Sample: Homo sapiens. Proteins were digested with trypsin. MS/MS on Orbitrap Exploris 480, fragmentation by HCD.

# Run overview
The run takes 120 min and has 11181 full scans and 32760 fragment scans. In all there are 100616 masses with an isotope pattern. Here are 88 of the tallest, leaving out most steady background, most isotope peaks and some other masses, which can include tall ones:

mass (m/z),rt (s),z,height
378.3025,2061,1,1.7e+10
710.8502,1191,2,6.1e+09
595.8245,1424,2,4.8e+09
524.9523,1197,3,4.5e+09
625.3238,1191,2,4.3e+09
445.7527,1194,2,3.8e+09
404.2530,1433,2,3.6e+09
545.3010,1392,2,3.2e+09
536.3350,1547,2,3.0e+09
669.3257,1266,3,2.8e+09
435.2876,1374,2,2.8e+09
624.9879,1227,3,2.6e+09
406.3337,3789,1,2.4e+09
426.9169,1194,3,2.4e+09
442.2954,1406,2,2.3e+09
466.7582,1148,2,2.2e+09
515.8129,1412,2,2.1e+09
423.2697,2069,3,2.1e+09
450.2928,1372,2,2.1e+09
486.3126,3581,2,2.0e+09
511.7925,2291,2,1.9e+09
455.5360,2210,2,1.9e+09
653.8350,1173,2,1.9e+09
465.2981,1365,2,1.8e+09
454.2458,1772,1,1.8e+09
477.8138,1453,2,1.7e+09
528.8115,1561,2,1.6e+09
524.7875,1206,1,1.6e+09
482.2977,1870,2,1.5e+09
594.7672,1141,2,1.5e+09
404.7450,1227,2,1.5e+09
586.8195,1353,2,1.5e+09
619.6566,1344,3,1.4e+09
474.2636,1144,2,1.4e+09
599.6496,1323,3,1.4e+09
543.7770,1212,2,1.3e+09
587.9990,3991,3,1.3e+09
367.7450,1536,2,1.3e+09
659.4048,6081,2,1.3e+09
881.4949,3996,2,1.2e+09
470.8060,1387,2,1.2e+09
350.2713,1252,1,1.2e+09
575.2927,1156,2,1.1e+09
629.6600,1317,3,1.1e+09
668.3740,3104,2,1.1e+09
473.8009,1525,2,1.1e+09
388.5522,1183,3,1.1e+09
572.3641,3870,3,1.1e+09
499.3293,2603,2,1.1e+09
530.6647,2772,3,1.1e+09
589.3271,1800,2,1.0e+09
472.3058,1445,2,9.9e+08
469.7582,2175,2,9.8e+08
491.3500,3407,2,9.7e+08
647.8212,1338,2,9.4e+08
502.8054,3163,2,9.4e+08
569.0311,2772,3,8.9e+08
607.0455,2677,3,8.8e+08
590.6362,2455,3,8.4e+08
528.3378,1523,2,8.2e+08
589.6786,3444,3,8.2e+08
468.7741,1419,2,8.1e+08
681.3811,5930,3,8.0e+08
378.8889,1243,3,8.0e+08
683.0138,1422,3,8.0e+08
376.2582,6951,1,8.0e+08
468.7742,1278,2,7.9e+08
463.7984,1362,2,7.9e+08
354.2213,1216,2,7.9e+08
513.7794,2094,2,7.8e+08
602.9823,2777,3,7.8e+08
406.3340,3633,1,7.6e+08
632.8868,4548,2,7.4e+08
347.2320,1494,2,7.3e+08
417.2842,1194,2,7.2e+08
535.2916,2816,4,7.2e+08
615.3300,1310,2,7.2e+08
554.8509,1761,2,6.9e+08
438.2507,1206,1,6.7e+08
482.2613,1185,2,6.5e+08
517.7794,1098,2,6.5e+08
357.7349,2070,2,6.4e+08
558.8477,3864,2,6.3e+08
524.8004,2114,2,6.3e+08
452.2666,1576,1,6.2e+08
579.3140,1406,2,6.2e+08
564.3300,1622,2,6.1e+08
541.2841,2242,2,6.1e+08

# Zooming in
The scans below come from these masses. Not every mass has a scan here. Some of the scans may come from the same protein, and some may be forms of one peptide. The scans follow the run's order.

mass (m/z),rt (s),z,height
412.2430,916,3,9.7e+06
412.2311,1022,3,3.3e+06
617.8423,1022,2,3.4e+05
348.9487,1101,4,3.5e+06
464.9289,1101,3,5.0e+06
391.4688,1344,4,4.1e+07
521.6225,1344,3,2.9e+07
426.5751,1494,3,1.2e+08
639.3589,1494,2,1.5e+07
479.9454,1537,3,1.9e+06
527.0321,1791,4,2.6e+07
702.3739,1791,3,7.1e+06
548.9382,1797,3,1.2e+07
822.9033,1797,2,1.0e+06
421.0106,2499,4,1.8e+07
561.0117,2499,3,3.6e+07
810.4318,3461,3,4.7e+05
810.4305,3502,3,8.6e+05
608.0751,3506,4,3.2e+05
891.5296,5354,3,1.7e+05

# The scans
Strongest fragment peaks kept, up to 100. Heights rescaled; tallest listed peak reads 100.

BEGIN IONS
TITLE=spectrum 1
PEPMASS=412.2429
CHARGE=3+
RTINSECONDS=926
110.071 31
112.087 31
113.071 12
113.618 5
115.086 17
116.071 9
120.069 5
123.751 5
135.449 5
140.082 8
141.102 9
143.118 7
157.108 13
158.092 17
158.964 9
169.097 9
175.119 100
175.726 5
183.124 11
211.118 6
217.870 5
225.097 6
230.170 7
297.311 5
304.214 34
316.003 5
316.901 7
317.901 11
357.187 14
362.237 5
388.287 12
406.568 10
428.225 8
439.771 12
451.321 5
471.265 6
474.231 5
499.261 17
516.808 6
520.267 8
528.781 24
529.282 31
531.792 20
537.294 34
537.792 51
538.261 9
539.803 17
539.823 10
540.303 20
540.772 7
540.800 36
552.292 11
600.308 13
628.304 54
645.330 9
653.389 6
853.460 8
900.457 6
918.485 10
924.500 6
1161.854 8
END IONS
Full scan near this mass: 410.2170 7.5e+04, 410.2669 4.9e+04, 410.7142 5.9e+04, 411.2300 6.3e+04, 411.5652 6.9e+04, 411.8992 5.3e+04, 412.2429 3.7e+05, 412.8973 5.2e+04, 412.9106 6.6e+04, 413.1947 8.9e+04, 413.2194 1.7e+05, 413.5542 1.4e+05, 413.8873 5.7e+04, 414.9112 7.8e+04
Rank 1: RAEAAEK[+304.2071]R (prob. 0.99)
Explained peaks:
112.09 → immonium R-17
157.11 → y1-18
158.09 → y1-17
175.12 → y1
211.12 → b2-17
304.21 → y2(2+)
357.19 → b3
406.57 → precursor-17(3+)
428.23 → b4
439.77 → y5(2+)
471.27 → a5
499.26 → b5
600.31 → a6
628.30 → b6

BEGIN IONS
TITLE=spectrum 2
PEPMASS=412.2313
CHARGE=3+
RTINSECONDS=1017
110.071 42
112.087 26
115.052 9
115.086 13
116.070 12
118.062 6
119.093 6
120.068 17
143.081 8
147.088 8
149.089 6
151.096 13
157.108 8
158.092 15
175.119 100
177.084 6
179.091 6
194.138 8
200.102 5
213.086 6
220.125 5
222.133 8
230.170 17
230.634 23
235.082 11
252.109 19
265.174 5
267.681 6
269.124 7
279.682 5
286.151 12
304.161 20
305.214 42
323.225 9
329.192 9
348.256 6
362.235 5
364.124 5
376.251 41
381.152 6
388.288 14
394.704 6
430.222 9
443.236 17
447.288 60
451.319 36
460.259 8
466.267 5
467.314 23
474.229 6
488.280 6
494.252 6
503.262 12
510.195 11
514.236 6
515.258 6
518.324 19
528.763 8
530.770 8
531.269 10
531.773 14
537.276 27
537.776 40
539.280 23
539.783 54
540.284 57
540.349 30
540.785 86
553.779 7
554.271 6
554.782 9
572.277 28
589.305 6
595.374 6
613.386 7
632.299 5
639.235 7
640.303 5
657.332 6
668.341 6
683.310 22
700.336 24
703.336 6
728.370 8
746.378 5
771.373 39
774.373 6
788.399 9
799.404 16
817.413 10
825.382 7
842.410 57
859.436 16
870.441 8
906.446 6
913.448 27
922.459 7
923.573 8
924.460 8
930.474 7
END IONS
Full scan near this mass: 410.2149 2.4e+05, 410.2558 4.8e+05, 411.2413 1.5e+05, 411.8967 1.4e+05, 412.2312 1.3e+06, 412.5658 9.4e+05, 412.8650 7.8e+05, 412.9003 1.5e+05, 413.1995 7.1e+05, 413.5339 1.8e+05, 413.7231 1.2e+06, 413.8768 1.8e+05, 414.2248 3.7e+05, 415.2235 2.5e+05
Rank 1: [+304.2071]-AAAQERER (prob. 0.99)
Explained peaks:
112.09 → immonium R-17
157.11 → y1-18
158.09 → y1-17
175.12 → y1
230.63 → y3(2+)
286.15 → y2-18
304.16 → y2
305.21 → whole tag
348.26 → a1
376.25 → b1
394.70 → y6(2+)
430.22 → y7(2+)
443.24 → y3-17
447.29 → b2
460.26 → y3
466.27 → b6(2+)
518.32 → b3
572.28 → y4-17
589.31 → y4
700.34 → y5-17
771.37 → y6-17
788.40 → y6
842.41 → y7-17
859.44 → y7

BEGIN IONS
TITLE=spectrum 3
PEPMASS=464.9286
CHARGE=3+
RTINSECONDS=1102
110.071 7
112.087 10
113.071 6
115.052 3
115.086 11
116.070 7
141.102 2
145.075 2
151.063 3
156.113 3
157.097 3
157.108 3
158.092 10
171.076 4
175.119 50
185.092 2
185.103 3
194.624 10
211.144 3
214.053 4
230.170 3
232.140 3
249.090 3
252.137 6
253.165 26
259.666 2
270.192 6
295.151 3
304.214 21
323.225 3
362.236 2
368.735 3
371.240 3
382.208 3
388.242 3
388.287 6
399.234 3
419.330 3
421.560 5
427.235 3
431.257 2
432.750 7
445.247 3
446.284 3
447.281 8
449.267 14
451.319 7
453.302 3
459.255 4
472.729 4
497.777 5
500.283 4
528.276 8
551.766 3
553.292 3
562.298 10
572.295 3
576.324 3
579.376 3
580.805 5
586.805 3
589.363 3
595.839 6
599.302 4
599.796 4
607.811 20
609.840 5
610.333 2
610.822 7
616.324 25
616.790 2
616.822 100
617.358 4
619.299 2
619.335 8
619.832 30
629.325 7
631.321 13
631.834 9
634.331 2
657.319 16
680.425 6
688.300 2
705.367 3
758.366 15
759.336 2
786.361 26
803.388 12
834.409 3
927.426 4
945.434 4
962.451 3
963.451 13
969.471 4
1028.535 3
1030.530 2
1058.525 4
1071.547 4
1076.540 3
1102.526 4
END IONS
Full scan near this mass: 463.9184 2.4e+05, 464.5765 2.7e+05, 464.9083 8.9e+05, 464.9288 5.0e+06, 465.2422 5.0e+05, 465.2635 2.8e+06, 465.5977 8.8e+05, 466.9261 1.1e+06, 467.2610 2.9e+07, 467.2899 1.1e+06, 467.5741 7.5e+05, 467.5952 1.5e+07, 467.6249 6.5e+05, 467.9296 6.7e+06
Rank 1: LREEEEK[+304.2071]R (prob. 0.98)
Explained peaks:
112.09 → immonium R-17
157.11 → y1-18
158.09 → y1-17
175.12 → y1
253.17 → b2-17
270.19 → b2
304.21 → y2(2+)
368.74 → y3(2+)
371.24 → a3
382.21 → b3-17
399.23 → b3
427.24 → y7(3+)
459.26 → precursor-17(3+)
497.78 → y5(2+)
500.28 → a4
528.28 → b4
553.29 → y6-18(2+)
562.30 → y6(2+)
609.84 → b7(2+)
629.33 → a5
631.83 → y7-17(2+)
657.32 → b5
758.37 → a6
786.36 → b6

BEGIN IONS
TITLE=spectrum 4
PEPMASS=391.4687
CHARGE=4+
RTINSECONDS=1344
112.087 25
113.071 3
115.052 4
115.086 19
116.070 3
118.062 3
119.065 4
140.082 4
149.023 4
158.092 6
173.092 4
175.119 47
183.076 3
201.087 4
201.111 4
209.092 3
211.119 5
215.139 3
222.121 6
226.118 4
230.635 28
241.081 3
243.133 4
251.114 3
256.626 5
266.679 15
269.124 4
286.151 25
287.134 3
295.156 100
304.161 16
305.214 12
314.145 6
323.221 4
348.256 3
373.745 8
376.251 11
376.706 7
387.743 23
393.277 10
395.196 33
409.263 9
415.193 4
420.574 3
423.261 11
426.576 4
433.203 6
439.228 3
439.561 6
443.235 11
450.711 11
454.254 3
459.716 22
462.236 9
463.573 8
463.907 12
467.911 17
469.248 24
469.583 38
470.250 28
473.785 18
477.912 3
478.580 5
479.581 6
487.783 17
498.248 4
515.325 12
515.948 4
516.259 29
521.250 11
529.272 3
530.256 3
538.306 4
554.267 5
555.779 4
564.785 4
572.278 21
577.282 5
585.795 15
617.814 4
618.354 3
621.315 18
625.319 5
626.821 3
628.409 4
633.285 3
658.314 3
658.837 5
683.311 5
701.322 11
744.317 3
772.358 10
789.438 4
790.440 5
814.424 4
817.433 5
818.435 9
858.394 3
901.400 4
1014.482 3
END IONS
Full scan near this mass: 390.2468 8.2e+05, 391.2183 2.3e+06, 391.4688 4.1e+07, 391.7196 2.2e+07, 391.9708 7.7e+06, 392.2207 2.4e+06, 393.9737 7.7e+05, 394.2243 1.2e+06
Rank 1: [+304.2071]-ARLEAEERER (prob. 0.99)
Explained peaks:
112.09 → immonium R-17
158.09 → y1-17
173.09 → int. EA-28
175.12 → y1
183.08 → int. EA-18
201.09 → int. EA
215.14 → int. LE-28
222.12 → y3-17(2+)
230.64 → y3(2+)
243.13 → int. LE
266.68 → b2(2+)
286.15 → y2-18
287.13 → y2-17
295.16 → y4(2+)
304.16 → y2
305.21 → whole tag
323.22 → b3(2+)
348.26 → a1
376.25 → b1
387.74 → b4(2+)
395.20 → y6(2+)
415.19 → int. EER
420.57 → b8(3+)
423.26 → b5(2+)
443.24 → y3-17
450.71 → y7-18(2+)
459.72 → y7(2+)
487.78 → b6(2+)
515.33 → b2-17
516.26 → y8(2+)
572.28 → y4-17
585.80 → y9-17(2+)
628.41 → b3-17
701.32 → y5-17
772.36 → y6-17
901.40 → y7-17
1014.48 → y8-17

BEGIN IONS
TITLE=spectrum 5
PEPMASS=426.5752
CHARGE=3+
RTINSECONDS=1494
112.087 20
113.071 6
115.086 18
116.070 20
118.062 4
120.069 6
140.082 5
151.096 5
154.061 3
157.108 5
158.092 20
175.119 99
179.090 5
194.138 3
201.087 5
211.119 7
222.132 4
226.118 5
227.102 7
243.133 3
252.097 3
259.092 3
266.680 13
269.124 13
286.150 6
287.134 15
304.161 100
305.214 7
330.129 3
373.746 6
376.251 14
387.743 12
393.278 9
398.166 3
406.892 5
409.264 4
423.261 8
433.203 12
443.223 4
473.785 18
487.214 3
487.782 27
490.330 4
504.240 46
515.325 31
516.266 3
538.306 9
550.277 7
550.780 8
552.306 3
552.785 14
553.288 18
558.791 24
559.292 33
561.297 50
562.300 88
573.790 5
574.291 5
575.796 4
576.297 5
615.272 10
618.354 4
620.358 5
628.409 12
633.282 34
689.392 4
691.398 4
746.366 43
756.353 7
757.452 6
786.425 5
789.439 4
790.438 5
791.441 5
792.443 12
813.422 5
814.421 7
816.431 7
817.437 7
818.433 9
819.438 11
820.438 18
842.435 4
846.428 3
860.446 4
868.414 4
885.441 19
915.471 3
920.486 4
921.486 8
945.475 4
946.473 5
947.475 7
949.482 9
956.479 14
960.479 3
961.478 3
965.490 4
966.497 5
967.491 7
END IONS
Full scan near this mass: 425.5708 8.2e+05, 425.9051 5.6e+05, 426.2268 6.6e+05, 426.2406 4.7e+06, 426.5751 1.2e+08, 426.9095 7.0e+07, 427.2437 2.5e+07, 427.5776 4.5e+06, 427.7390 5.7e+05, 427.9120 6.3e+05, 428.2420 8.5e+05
Against scan 4, the neutral mass is about 285.14 Da lighter. Recurring here: scan 4's b1, b2(2+), b4(2+), b5(2+), b6(2+), y1 and y2.
Rank 1: [+304.2071]-ARLEAEER (prob. 0.99)
Explained peaks:
112.09 → immonium R-17
157.11 → y1-18
158.09 → y1-17
175.12 → y1
201.09 → int. EA
243.13 → int. LE
259.09 → int. EE
266.68 → b2(2+)
286.15 → y2-18
287.13 → y2-17
304.16 → y2
305.21 → whole tag
330.13 → int. EAE
376.25 → b1
387.74 → b4(2+)
423.26 → b5(2+)
433.20 → y3
443.22 → y7-17(2+)
487.21 → y4-17
487.78 → b6(2+)
504.24 → y4
515.33 → b2-17
552.31 → b7(2+)
615.27 → y5-18
628.41 → b3-17
633.28 → y5
746.37 → y6
757.45 → b4-17
885.44 → y7-17

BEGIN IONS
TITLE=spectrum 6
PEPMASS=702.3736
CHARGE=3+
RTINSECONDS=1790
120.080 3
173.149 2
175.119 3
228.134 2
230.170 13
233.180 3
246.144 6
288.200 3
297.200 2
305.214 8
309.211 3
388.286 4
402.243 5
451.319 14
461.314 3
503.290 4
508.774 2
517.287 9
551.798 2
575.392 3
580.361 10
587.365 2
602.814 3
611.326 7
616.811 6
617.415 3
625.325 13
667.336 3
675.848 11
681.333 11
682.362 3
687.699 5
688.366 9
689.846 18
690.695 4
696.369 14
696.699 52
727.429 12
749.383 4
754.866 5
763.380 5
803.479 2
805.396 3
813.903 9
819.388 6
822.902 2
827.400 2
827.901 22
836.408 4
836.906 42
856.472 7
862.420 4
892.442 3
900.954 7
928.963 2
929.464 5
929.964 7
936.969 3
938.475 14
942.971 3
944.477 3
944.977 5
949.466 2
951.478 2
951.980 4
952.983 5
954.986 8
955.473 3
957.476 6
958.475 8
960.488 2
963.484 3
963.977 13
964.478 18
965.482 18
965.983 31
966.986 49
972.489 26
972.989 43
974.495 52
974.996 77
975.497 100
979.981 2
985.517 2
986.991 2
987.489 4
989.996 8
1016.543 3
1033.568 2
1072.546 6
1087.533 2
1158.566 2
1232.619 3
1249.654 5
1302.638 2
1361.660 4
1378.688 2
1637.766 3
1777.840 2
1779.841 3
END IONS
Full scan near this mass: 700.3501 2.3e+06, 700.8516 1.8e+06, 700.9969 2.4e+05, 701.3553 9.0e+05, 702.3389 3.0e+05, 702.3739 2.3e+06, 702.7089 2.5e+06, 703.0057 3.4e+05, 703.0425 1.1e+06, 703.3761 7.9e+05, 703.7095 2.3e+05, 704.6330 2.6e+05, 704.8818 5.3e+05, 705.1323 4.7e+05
Rank 1: [+304.2071]-RRGETESEEFEK[+304.2071] (prob. 0.99)
Explained peaks:
120.08 → immonium F
305.21 → whole tag
309.21 → b2(2+)
402.24 → b4(2+)
451.32 → y1
461.31 → b1
508.77 → b6-17(2+)
517.29 → b6(2+)
551.80 → b7-18(2+)
580.36 → y2
616.81 → b8-17(2+)
617.42 → b2
625.33 → b8(2+)
681.33 → b9-17(2+)
689.85 → b9(2+)
696.37 → precursor-18(3+)
696.70 → precursor-17(3+)
727.43 → y3
754.87 → b10-17(2+)
763.38 → b10(2+)
803.48 → b4
813.90 → y11-18(2+)
819.39 → b11-17(2+)
822.90 → y11(2+)
827.90 → b11(2+)
856.47 → y4
985.52 → y5
1016.54 → b6-17
1033.57 → b6
1072.55 → y6
1232.62 → b8-17
1249.65 → b8
1302.64 → y8
1361.66 → b9-17
1378.69 → b9
1637.77 → b11-17

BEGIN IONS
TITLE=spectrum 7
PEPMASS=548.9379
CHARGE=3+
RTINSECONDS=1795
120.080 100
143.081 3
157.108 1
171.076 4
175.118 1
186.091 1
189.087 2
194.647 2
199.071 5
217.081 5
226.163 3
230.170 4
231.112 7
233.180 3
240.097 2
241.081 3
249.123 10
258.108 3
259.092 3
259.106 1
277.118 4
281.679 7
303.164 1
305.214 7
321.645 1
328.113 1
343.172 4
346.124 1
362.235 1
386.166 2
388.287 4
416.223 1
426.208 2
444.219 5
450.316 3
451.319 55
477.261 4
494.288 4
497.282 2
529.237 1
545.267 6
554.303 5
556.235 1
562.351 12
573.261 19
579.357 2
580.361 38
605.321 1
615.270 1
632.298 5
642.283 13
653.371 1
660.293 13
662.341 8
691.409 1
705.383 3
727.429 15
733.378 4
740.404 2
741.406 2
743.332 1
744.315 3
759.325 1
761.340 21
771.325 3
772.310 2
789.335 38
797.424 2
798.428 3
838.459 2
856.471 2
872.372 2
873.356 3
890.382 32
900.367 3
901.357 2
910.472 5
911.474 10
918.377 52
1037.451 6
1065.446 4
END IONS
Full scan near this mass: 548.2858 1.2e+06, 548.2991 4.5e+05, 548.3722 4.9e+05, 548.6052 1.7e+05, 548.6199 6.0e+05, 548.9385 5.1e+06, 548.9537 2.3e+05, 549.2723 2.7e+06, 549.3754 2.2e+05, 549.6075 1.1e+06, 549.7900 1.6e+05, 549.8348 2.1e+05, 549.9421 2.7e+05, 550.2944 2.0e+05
Against scan 6, this peptide measures about 460.31 Da lighter. Shared peaks include that scan's y1, y2, y3 and y4. Shifted by that mass: scan 6's b4 to 343.17 (b3 here), b6 to 573.26 (b5 here), b8 to 789.34 (b7 here), b9 to 918.38 (b8 here).
Rank 1: RGETESEEFEK[+304.2071] (prob. 0.99)
Explained peaks:
120.08 → immonium F
189.09 → int. ES-28
199.07 → int. ES-18
217.08 → int. ES
226.16 → y1(2+)
241.08 → int. EE-18
249.12 → int. EF-28
259.09 → int. EE
259.11 → int. EF-18
277.12 → int. EF
281.68 → y2-18(2+)
305.21 → whole tag
321.65 → b6-18(2+)
328.11 → int. ESE-18
343.17 → b3
346.12 → int. ESE
386.17 → b7-18(2+)
416.22 → a4
426.21 → b4-18
444.22 → b4
451.32 → y1
545.27 → a5
556.24 → b5-17
562.35 → y2-18
573.26 → b5
580.36 → y2
632.30 → a6
642.28 → b6-18
660.29 → b6
727.43 → y3
761.34 → a7
771.33 → b7-18
772.31 → b7-17
789.34 → b7
838.46 → y4-18
856.47 → y4
890.38 → a8
900.37 → b8-18
901.36 → b8-17
918.38 → b8
1037.45 → a9
1065.45 → b9

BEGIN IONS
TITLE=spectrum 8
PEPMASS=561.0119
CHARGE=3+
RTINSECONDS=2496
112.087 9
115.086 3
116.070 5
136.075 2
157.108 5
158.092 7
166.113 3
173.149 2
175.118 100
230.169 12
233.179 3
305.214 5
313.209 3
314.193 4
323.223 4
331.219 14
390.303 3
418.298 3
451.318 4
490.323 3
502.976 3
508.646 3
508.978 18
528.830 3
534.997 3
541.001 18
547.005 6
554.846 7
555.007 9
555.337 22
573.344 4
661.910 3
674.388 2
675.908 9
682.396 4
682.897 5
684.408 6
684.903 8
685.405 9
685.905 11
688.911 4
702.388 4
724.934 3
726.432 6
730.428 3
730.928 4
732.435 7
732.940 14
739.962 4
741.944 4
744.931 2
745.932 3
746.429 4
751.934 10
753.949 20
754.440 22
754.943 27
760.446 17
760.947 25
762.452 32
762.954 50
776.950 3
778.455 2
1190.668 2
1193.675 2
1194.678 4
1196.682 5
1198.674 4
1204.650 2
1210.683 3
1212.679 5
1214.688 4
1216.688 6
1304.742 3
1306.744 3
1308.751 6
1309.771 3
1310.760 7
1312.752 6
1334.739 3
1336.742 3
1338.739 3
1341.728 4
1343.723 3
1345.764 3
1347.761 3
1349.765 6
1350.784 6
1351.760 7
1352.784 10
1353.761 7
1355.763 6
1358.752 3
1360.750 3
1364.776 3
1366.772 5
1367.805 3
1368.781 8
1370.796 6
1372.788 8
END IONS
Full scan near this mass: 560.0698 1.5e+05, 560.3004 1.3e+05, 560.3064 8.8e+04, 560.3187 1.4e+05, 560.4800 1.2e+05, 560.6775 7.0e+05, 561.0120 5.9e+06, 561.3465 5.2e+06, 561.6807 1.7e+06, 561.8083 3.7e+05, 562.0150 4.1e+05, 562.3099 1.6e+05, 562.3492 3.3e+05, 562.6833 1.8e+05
Rank 1: [+304.2071]-LK[+304.2071]EEIERR (prob. 0.95)
Explained peaks:
112.09 → immonium R-17
157.11 → y1-18
158.09 → y1-17
166.11 → y2(2+)
175.12 → y1
305.21 → whole tag
313.21 → y2-18
314.19 → y2-17
331.22 → y2
390.30 → a1
418.30 → b1
490.32 → b3(2+)
554.85 → b4(2+)
555.01 → precursor-18(3+)
555.34 → precursor-17(3+)
573.34 → y4
675.91 → b6(2+)
702.39 → y5

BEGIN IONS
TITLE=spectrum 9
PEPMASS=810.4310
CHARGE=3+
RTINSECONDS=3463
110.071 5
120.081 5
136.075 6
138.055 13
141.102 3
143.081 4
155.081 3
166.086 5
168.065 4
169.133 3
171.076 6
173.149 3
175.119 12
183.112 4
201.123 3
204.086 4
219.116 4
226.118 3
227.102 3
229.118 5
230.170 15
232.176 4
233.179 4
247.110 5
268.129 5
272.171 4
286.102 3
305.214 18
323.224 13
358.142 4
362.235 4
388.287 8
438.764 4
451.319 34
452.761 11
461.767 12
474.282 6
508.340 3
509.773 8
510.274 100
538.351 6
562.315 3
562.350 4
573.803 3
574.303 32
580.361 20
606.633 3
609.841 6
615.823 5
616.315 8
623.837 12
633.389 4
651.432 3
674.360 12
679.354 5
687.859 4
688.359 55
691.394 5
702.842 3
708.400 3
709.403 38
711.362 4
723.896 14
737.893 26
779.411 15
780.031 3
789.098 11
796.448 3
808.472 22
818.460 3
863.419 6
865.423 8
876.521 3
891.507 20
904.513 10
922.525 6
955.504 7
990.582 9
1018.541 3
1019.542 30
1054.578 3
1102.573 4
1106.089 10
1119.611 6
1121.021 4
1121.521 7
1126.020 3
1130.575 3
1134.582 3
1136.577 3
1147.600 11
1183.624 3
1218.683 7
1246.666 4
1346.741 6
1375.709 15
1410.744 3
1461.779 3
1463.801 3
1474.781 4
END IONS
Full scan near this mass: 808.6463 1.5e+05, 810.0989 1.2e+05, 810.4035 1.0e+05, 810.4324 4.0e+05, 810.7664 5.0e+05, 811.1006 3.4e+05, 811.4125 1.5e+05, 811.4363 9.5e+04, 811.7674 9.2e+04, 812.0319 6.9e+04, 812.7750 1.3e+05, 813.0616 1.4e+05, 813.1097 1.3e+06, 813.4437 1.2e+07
Rank 1: [+304.2071]-RGSIGEN[+0.9840]QVEVM[+15.9949]VEEK[+304.2071] (prob. 0.99)
Explained peaks:
183.11 → int. SI-18
201.12 → int. SI
219.12 → int. VM[+15.9949]-28
229.12 → int. VE
247.11 → int. VM[+15.9949]
305.21 → whole tag
451.32 → y1
452.76 → b6(2+)
510.27 → b7(2+)
562.35 → y2-18
574.30 → b8(2+)
580.36 → y2
623.84 → b9(2+)
679.35 → b10-18(2+)
688.36 → b10(2+)
691.39 → y3-18
709.40 → y3
737.89 → b11(2+)
789.10 → precursor-64(3+)
808.47 → y4
876.52 → a6
891.51 → y5-64
904.51 → b6
955.50 → y5
990.58 → y6-64
1019.54 → b7
1054.58 → y6
1119.61 → a8
1130.58 → b8-17
1147.60 → b8
1183.62 → y7
1218.68 → y8-64
1246.67 → b9
1346.74 → y9-64
1375.71 → b10
1410.74 → y9
1461.78 → y10-64
1474.78 → b11

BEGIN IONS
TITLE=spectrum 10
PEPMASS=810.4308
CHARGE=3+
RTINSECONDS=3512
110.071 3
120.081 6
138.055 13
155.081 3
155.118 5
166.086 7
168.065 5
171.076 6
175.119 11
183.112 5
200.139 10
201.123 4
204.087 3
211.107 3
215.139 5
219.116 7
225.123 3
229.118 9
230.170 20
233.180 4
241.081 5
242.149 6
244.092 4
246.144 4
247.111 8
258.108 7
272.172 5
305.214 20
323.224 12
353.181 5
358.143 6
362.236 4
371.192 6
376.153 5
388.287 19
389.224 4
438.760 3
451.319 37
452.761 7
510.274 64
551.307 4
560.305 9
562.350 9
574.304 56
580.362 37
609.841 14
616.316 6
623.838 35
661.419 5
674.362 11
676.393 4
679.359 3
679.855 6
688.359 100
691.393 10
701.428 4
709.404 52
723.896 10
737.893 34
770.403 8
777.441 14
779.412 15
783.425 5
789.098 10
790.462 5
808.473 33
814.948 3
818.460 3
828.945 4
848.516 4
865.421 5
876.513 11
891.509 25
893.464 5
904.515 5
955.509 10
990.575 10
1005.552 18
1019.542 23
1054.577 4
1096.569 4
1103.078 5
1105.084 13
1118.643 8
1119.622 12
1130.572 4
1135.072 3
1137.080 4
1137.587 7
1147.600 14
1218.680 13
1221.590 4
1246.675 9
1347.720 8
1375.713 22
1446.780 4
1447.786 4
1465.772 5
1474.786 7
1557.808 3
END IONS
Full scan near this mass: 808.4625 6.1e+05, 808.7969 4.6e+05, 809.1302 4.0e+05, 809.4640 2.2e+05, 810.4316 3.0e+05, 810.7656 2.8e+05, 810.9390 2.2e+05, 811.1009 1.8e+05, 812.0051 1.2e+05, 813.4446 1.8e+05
The same precursor as scan 9. Recurring here: that scan's b11, b11(2+), y1, y2, y3, y4, y5 and y6.
Rank 1: [+304.2071]-RGSIGEN[+0.9840]QVEVM[+15.9949]VEEK[+304.2071] (prob. 0.99)
Explained peaks:
183.11 → int. SI-18
201.12 → int. SI
211.11 → int. VE-18
219.12 → int. VM[+15.9949]-28
229.12 → int. VE
244.09 → int. N[+0.9840]Q
247.11 → int. VM[+15.9949]
305.21 → whole tag
358.14 → int. EVM[+15.9949]-18
376.15 → int. EVM[+15.9949]
451.32 → y1
452.76 → b6(2+)
510.27 → b7(2+)
562.35 → y2-18
574.30 → b8(2+)
580.36 → y2
623.84 → b9(2+)
679.36 → b10-18(2+)
688.36 → b10(2+)
691.39 → y3-18
701.43 → b4-17
709.40 → y3
737.89 → b11(2+)
789.10 → precursor-64(3+)
790.46 → y4-18
808.47 → y4
891.51 → y5-64
904.52 → b6
955.51 → y5
990.58 → y6-64
1019.54 → b7
1054.58 → y6
1119.62 → y7-64
1130.57 → b8-17
1147.60 → b8
1218.68 → a9
1246.68 → b9
1347.72 → a10
1375.71 → b10
1446.78 → a11
1447.79 → a11 iso1
1474.79 → b11
1557.81 → b12-64

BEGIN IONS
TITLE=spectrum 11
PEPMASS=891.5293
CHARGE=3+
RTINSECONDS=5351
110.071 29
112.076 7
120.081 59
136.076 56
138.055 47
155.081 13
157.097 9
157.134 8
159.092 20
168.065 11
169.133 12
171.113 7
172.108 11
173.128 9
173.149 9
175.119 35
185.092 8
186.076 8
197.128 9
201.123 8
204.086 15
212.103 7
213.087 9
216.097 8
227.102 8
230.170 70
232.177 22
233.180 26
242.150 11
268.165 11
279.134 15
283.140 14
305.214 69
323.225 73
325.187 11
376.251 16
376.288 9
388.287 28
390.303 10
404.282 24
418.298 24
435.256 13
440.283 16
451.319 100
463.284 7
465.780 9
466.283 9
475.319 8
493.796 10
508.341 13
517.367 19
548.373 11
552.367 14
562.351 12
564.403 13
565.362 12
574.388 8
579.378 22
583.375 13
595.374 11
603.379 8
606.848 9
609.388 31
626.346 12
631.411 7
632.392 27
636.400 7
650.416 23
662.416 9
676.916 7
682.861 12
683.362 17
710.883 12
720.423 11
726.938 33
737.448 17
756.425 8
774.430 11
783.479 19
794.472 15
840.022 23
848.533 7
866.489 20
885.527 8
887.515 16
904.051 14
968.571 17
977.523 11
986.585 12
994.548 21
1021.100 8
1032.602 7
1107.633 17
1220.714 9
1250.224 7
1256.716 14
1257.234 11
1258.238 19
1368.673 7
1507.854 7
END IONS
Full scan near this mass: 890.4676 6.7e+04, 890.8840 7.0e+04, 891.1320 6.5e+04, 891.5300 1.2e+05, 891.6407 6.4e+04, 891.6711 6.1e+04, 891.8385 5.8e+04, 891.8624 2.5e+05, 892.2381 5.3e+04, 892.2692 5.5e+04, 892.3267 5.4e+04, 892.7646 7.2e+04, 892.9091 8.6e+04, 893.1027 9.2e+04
Rank 1: [+304.2071]-VLDTK[+304.2071]WTLLQEQGTK[+304.2071] (prob. 0.99)
Explained peaks:
159.09 → immonium W
305.21 → whole tag
376.29 → a1
404.28 → b1
451.32 → y1
517.37 → b2
552.37 → y2
583.38 → b5(2+)
609.39 → y3
632.39 → b3
720.42 → y4-17
726.94 → b7(2+)
737.45 → y4
783.48 → b8(2+)
840.02 → b9(2+)
866.49 → y5
885.53 → precursor-18(3+)
904.05 → b10(2+)
968.57 → b11(2+)
977.52 → y6-17
994.55 → y6
1021.10 → y12(2+)
1032.60 → b12(2+)
1107.63 → y7
1220.71 → y8
1507.85 → y10

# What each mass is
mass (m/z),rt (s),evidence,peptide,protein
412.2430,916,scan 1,RAEAAEK[+304.2071]R,CALD1
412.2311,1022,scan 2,[+304.2071]-AAAQERER,CALD1
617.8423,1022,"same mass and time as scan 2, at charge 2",[+304.2071]-AAAQERER,CALD1
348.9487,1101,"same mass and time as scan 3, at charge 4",LREEEEK[+304.2071]R,CALD1
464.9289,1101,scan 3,LREEEEK[+304.2071]R,CALD1
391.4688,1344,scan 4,[+304.2071]-ARLEAEERER,CALD1
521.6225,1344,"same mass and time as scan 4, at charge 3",[+304.2071]-ARLEAEERER,CALD1
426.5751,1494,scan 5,[+304.2071]-ARLEAEER,CALD1 (or a close relative)
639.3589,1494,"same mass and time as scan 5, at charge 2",[+304.2071]-ARLEAEER,CALD1 (or a close relative)
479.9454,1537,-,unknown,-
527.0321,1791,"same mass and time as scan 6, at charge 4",[+304.2071]-RRGETESEEFEK[+304.2071],CALD1
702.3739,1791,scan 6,[+304.2071]-RRGETESEEFEK[+304.2071],CALD1
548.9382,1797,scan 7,RGETESEEFEK[+304.2071],CALD1
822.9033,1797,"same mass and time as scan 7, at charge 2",RGETESEEFEK[+304.2071],CALD1
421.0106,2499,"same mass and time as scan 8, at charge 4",[+304.2071]-LK[+304.2071]EEIERR,CALD1
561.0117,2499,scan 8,[+304.2071]-LK[+304.2071]EEIERR,CALD1
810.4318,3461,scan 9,[+304.2071]-RGSIGEN[+0.9840]QVEVM[+15.9949]VEEK[+304.2071],CALD1
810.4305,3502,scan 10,[+304.2071]-RGSIGEN[+0.9840]QVEVM[+15.9949]VEEK[+304.2071],CALD1
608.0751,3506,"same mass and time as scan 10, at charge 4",[+304.2071]-RGSIGEN[+0.9840]QVEVM[+15.9949]VEEK[+304.2071],CALD1
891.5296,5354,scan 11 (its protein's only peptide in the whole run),[+304.2071]-VLDTK[+304.2071]WTLLQEQGTK[+304.2071],"KRT6C (or a close relative), a contaminant (rests on one peptide)"

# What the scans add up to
- Scans 1, 2, 3, 4, 5, 6, 7, 8, 9 and 10: 9 peptides of Caldesmon (CALD1, Q05682). These scans cover residues 200-215, 270-279, 301-308, 542-553, 595-602 and 604-619 of its 793 residues. 1 of the peptides could also come from a close relative.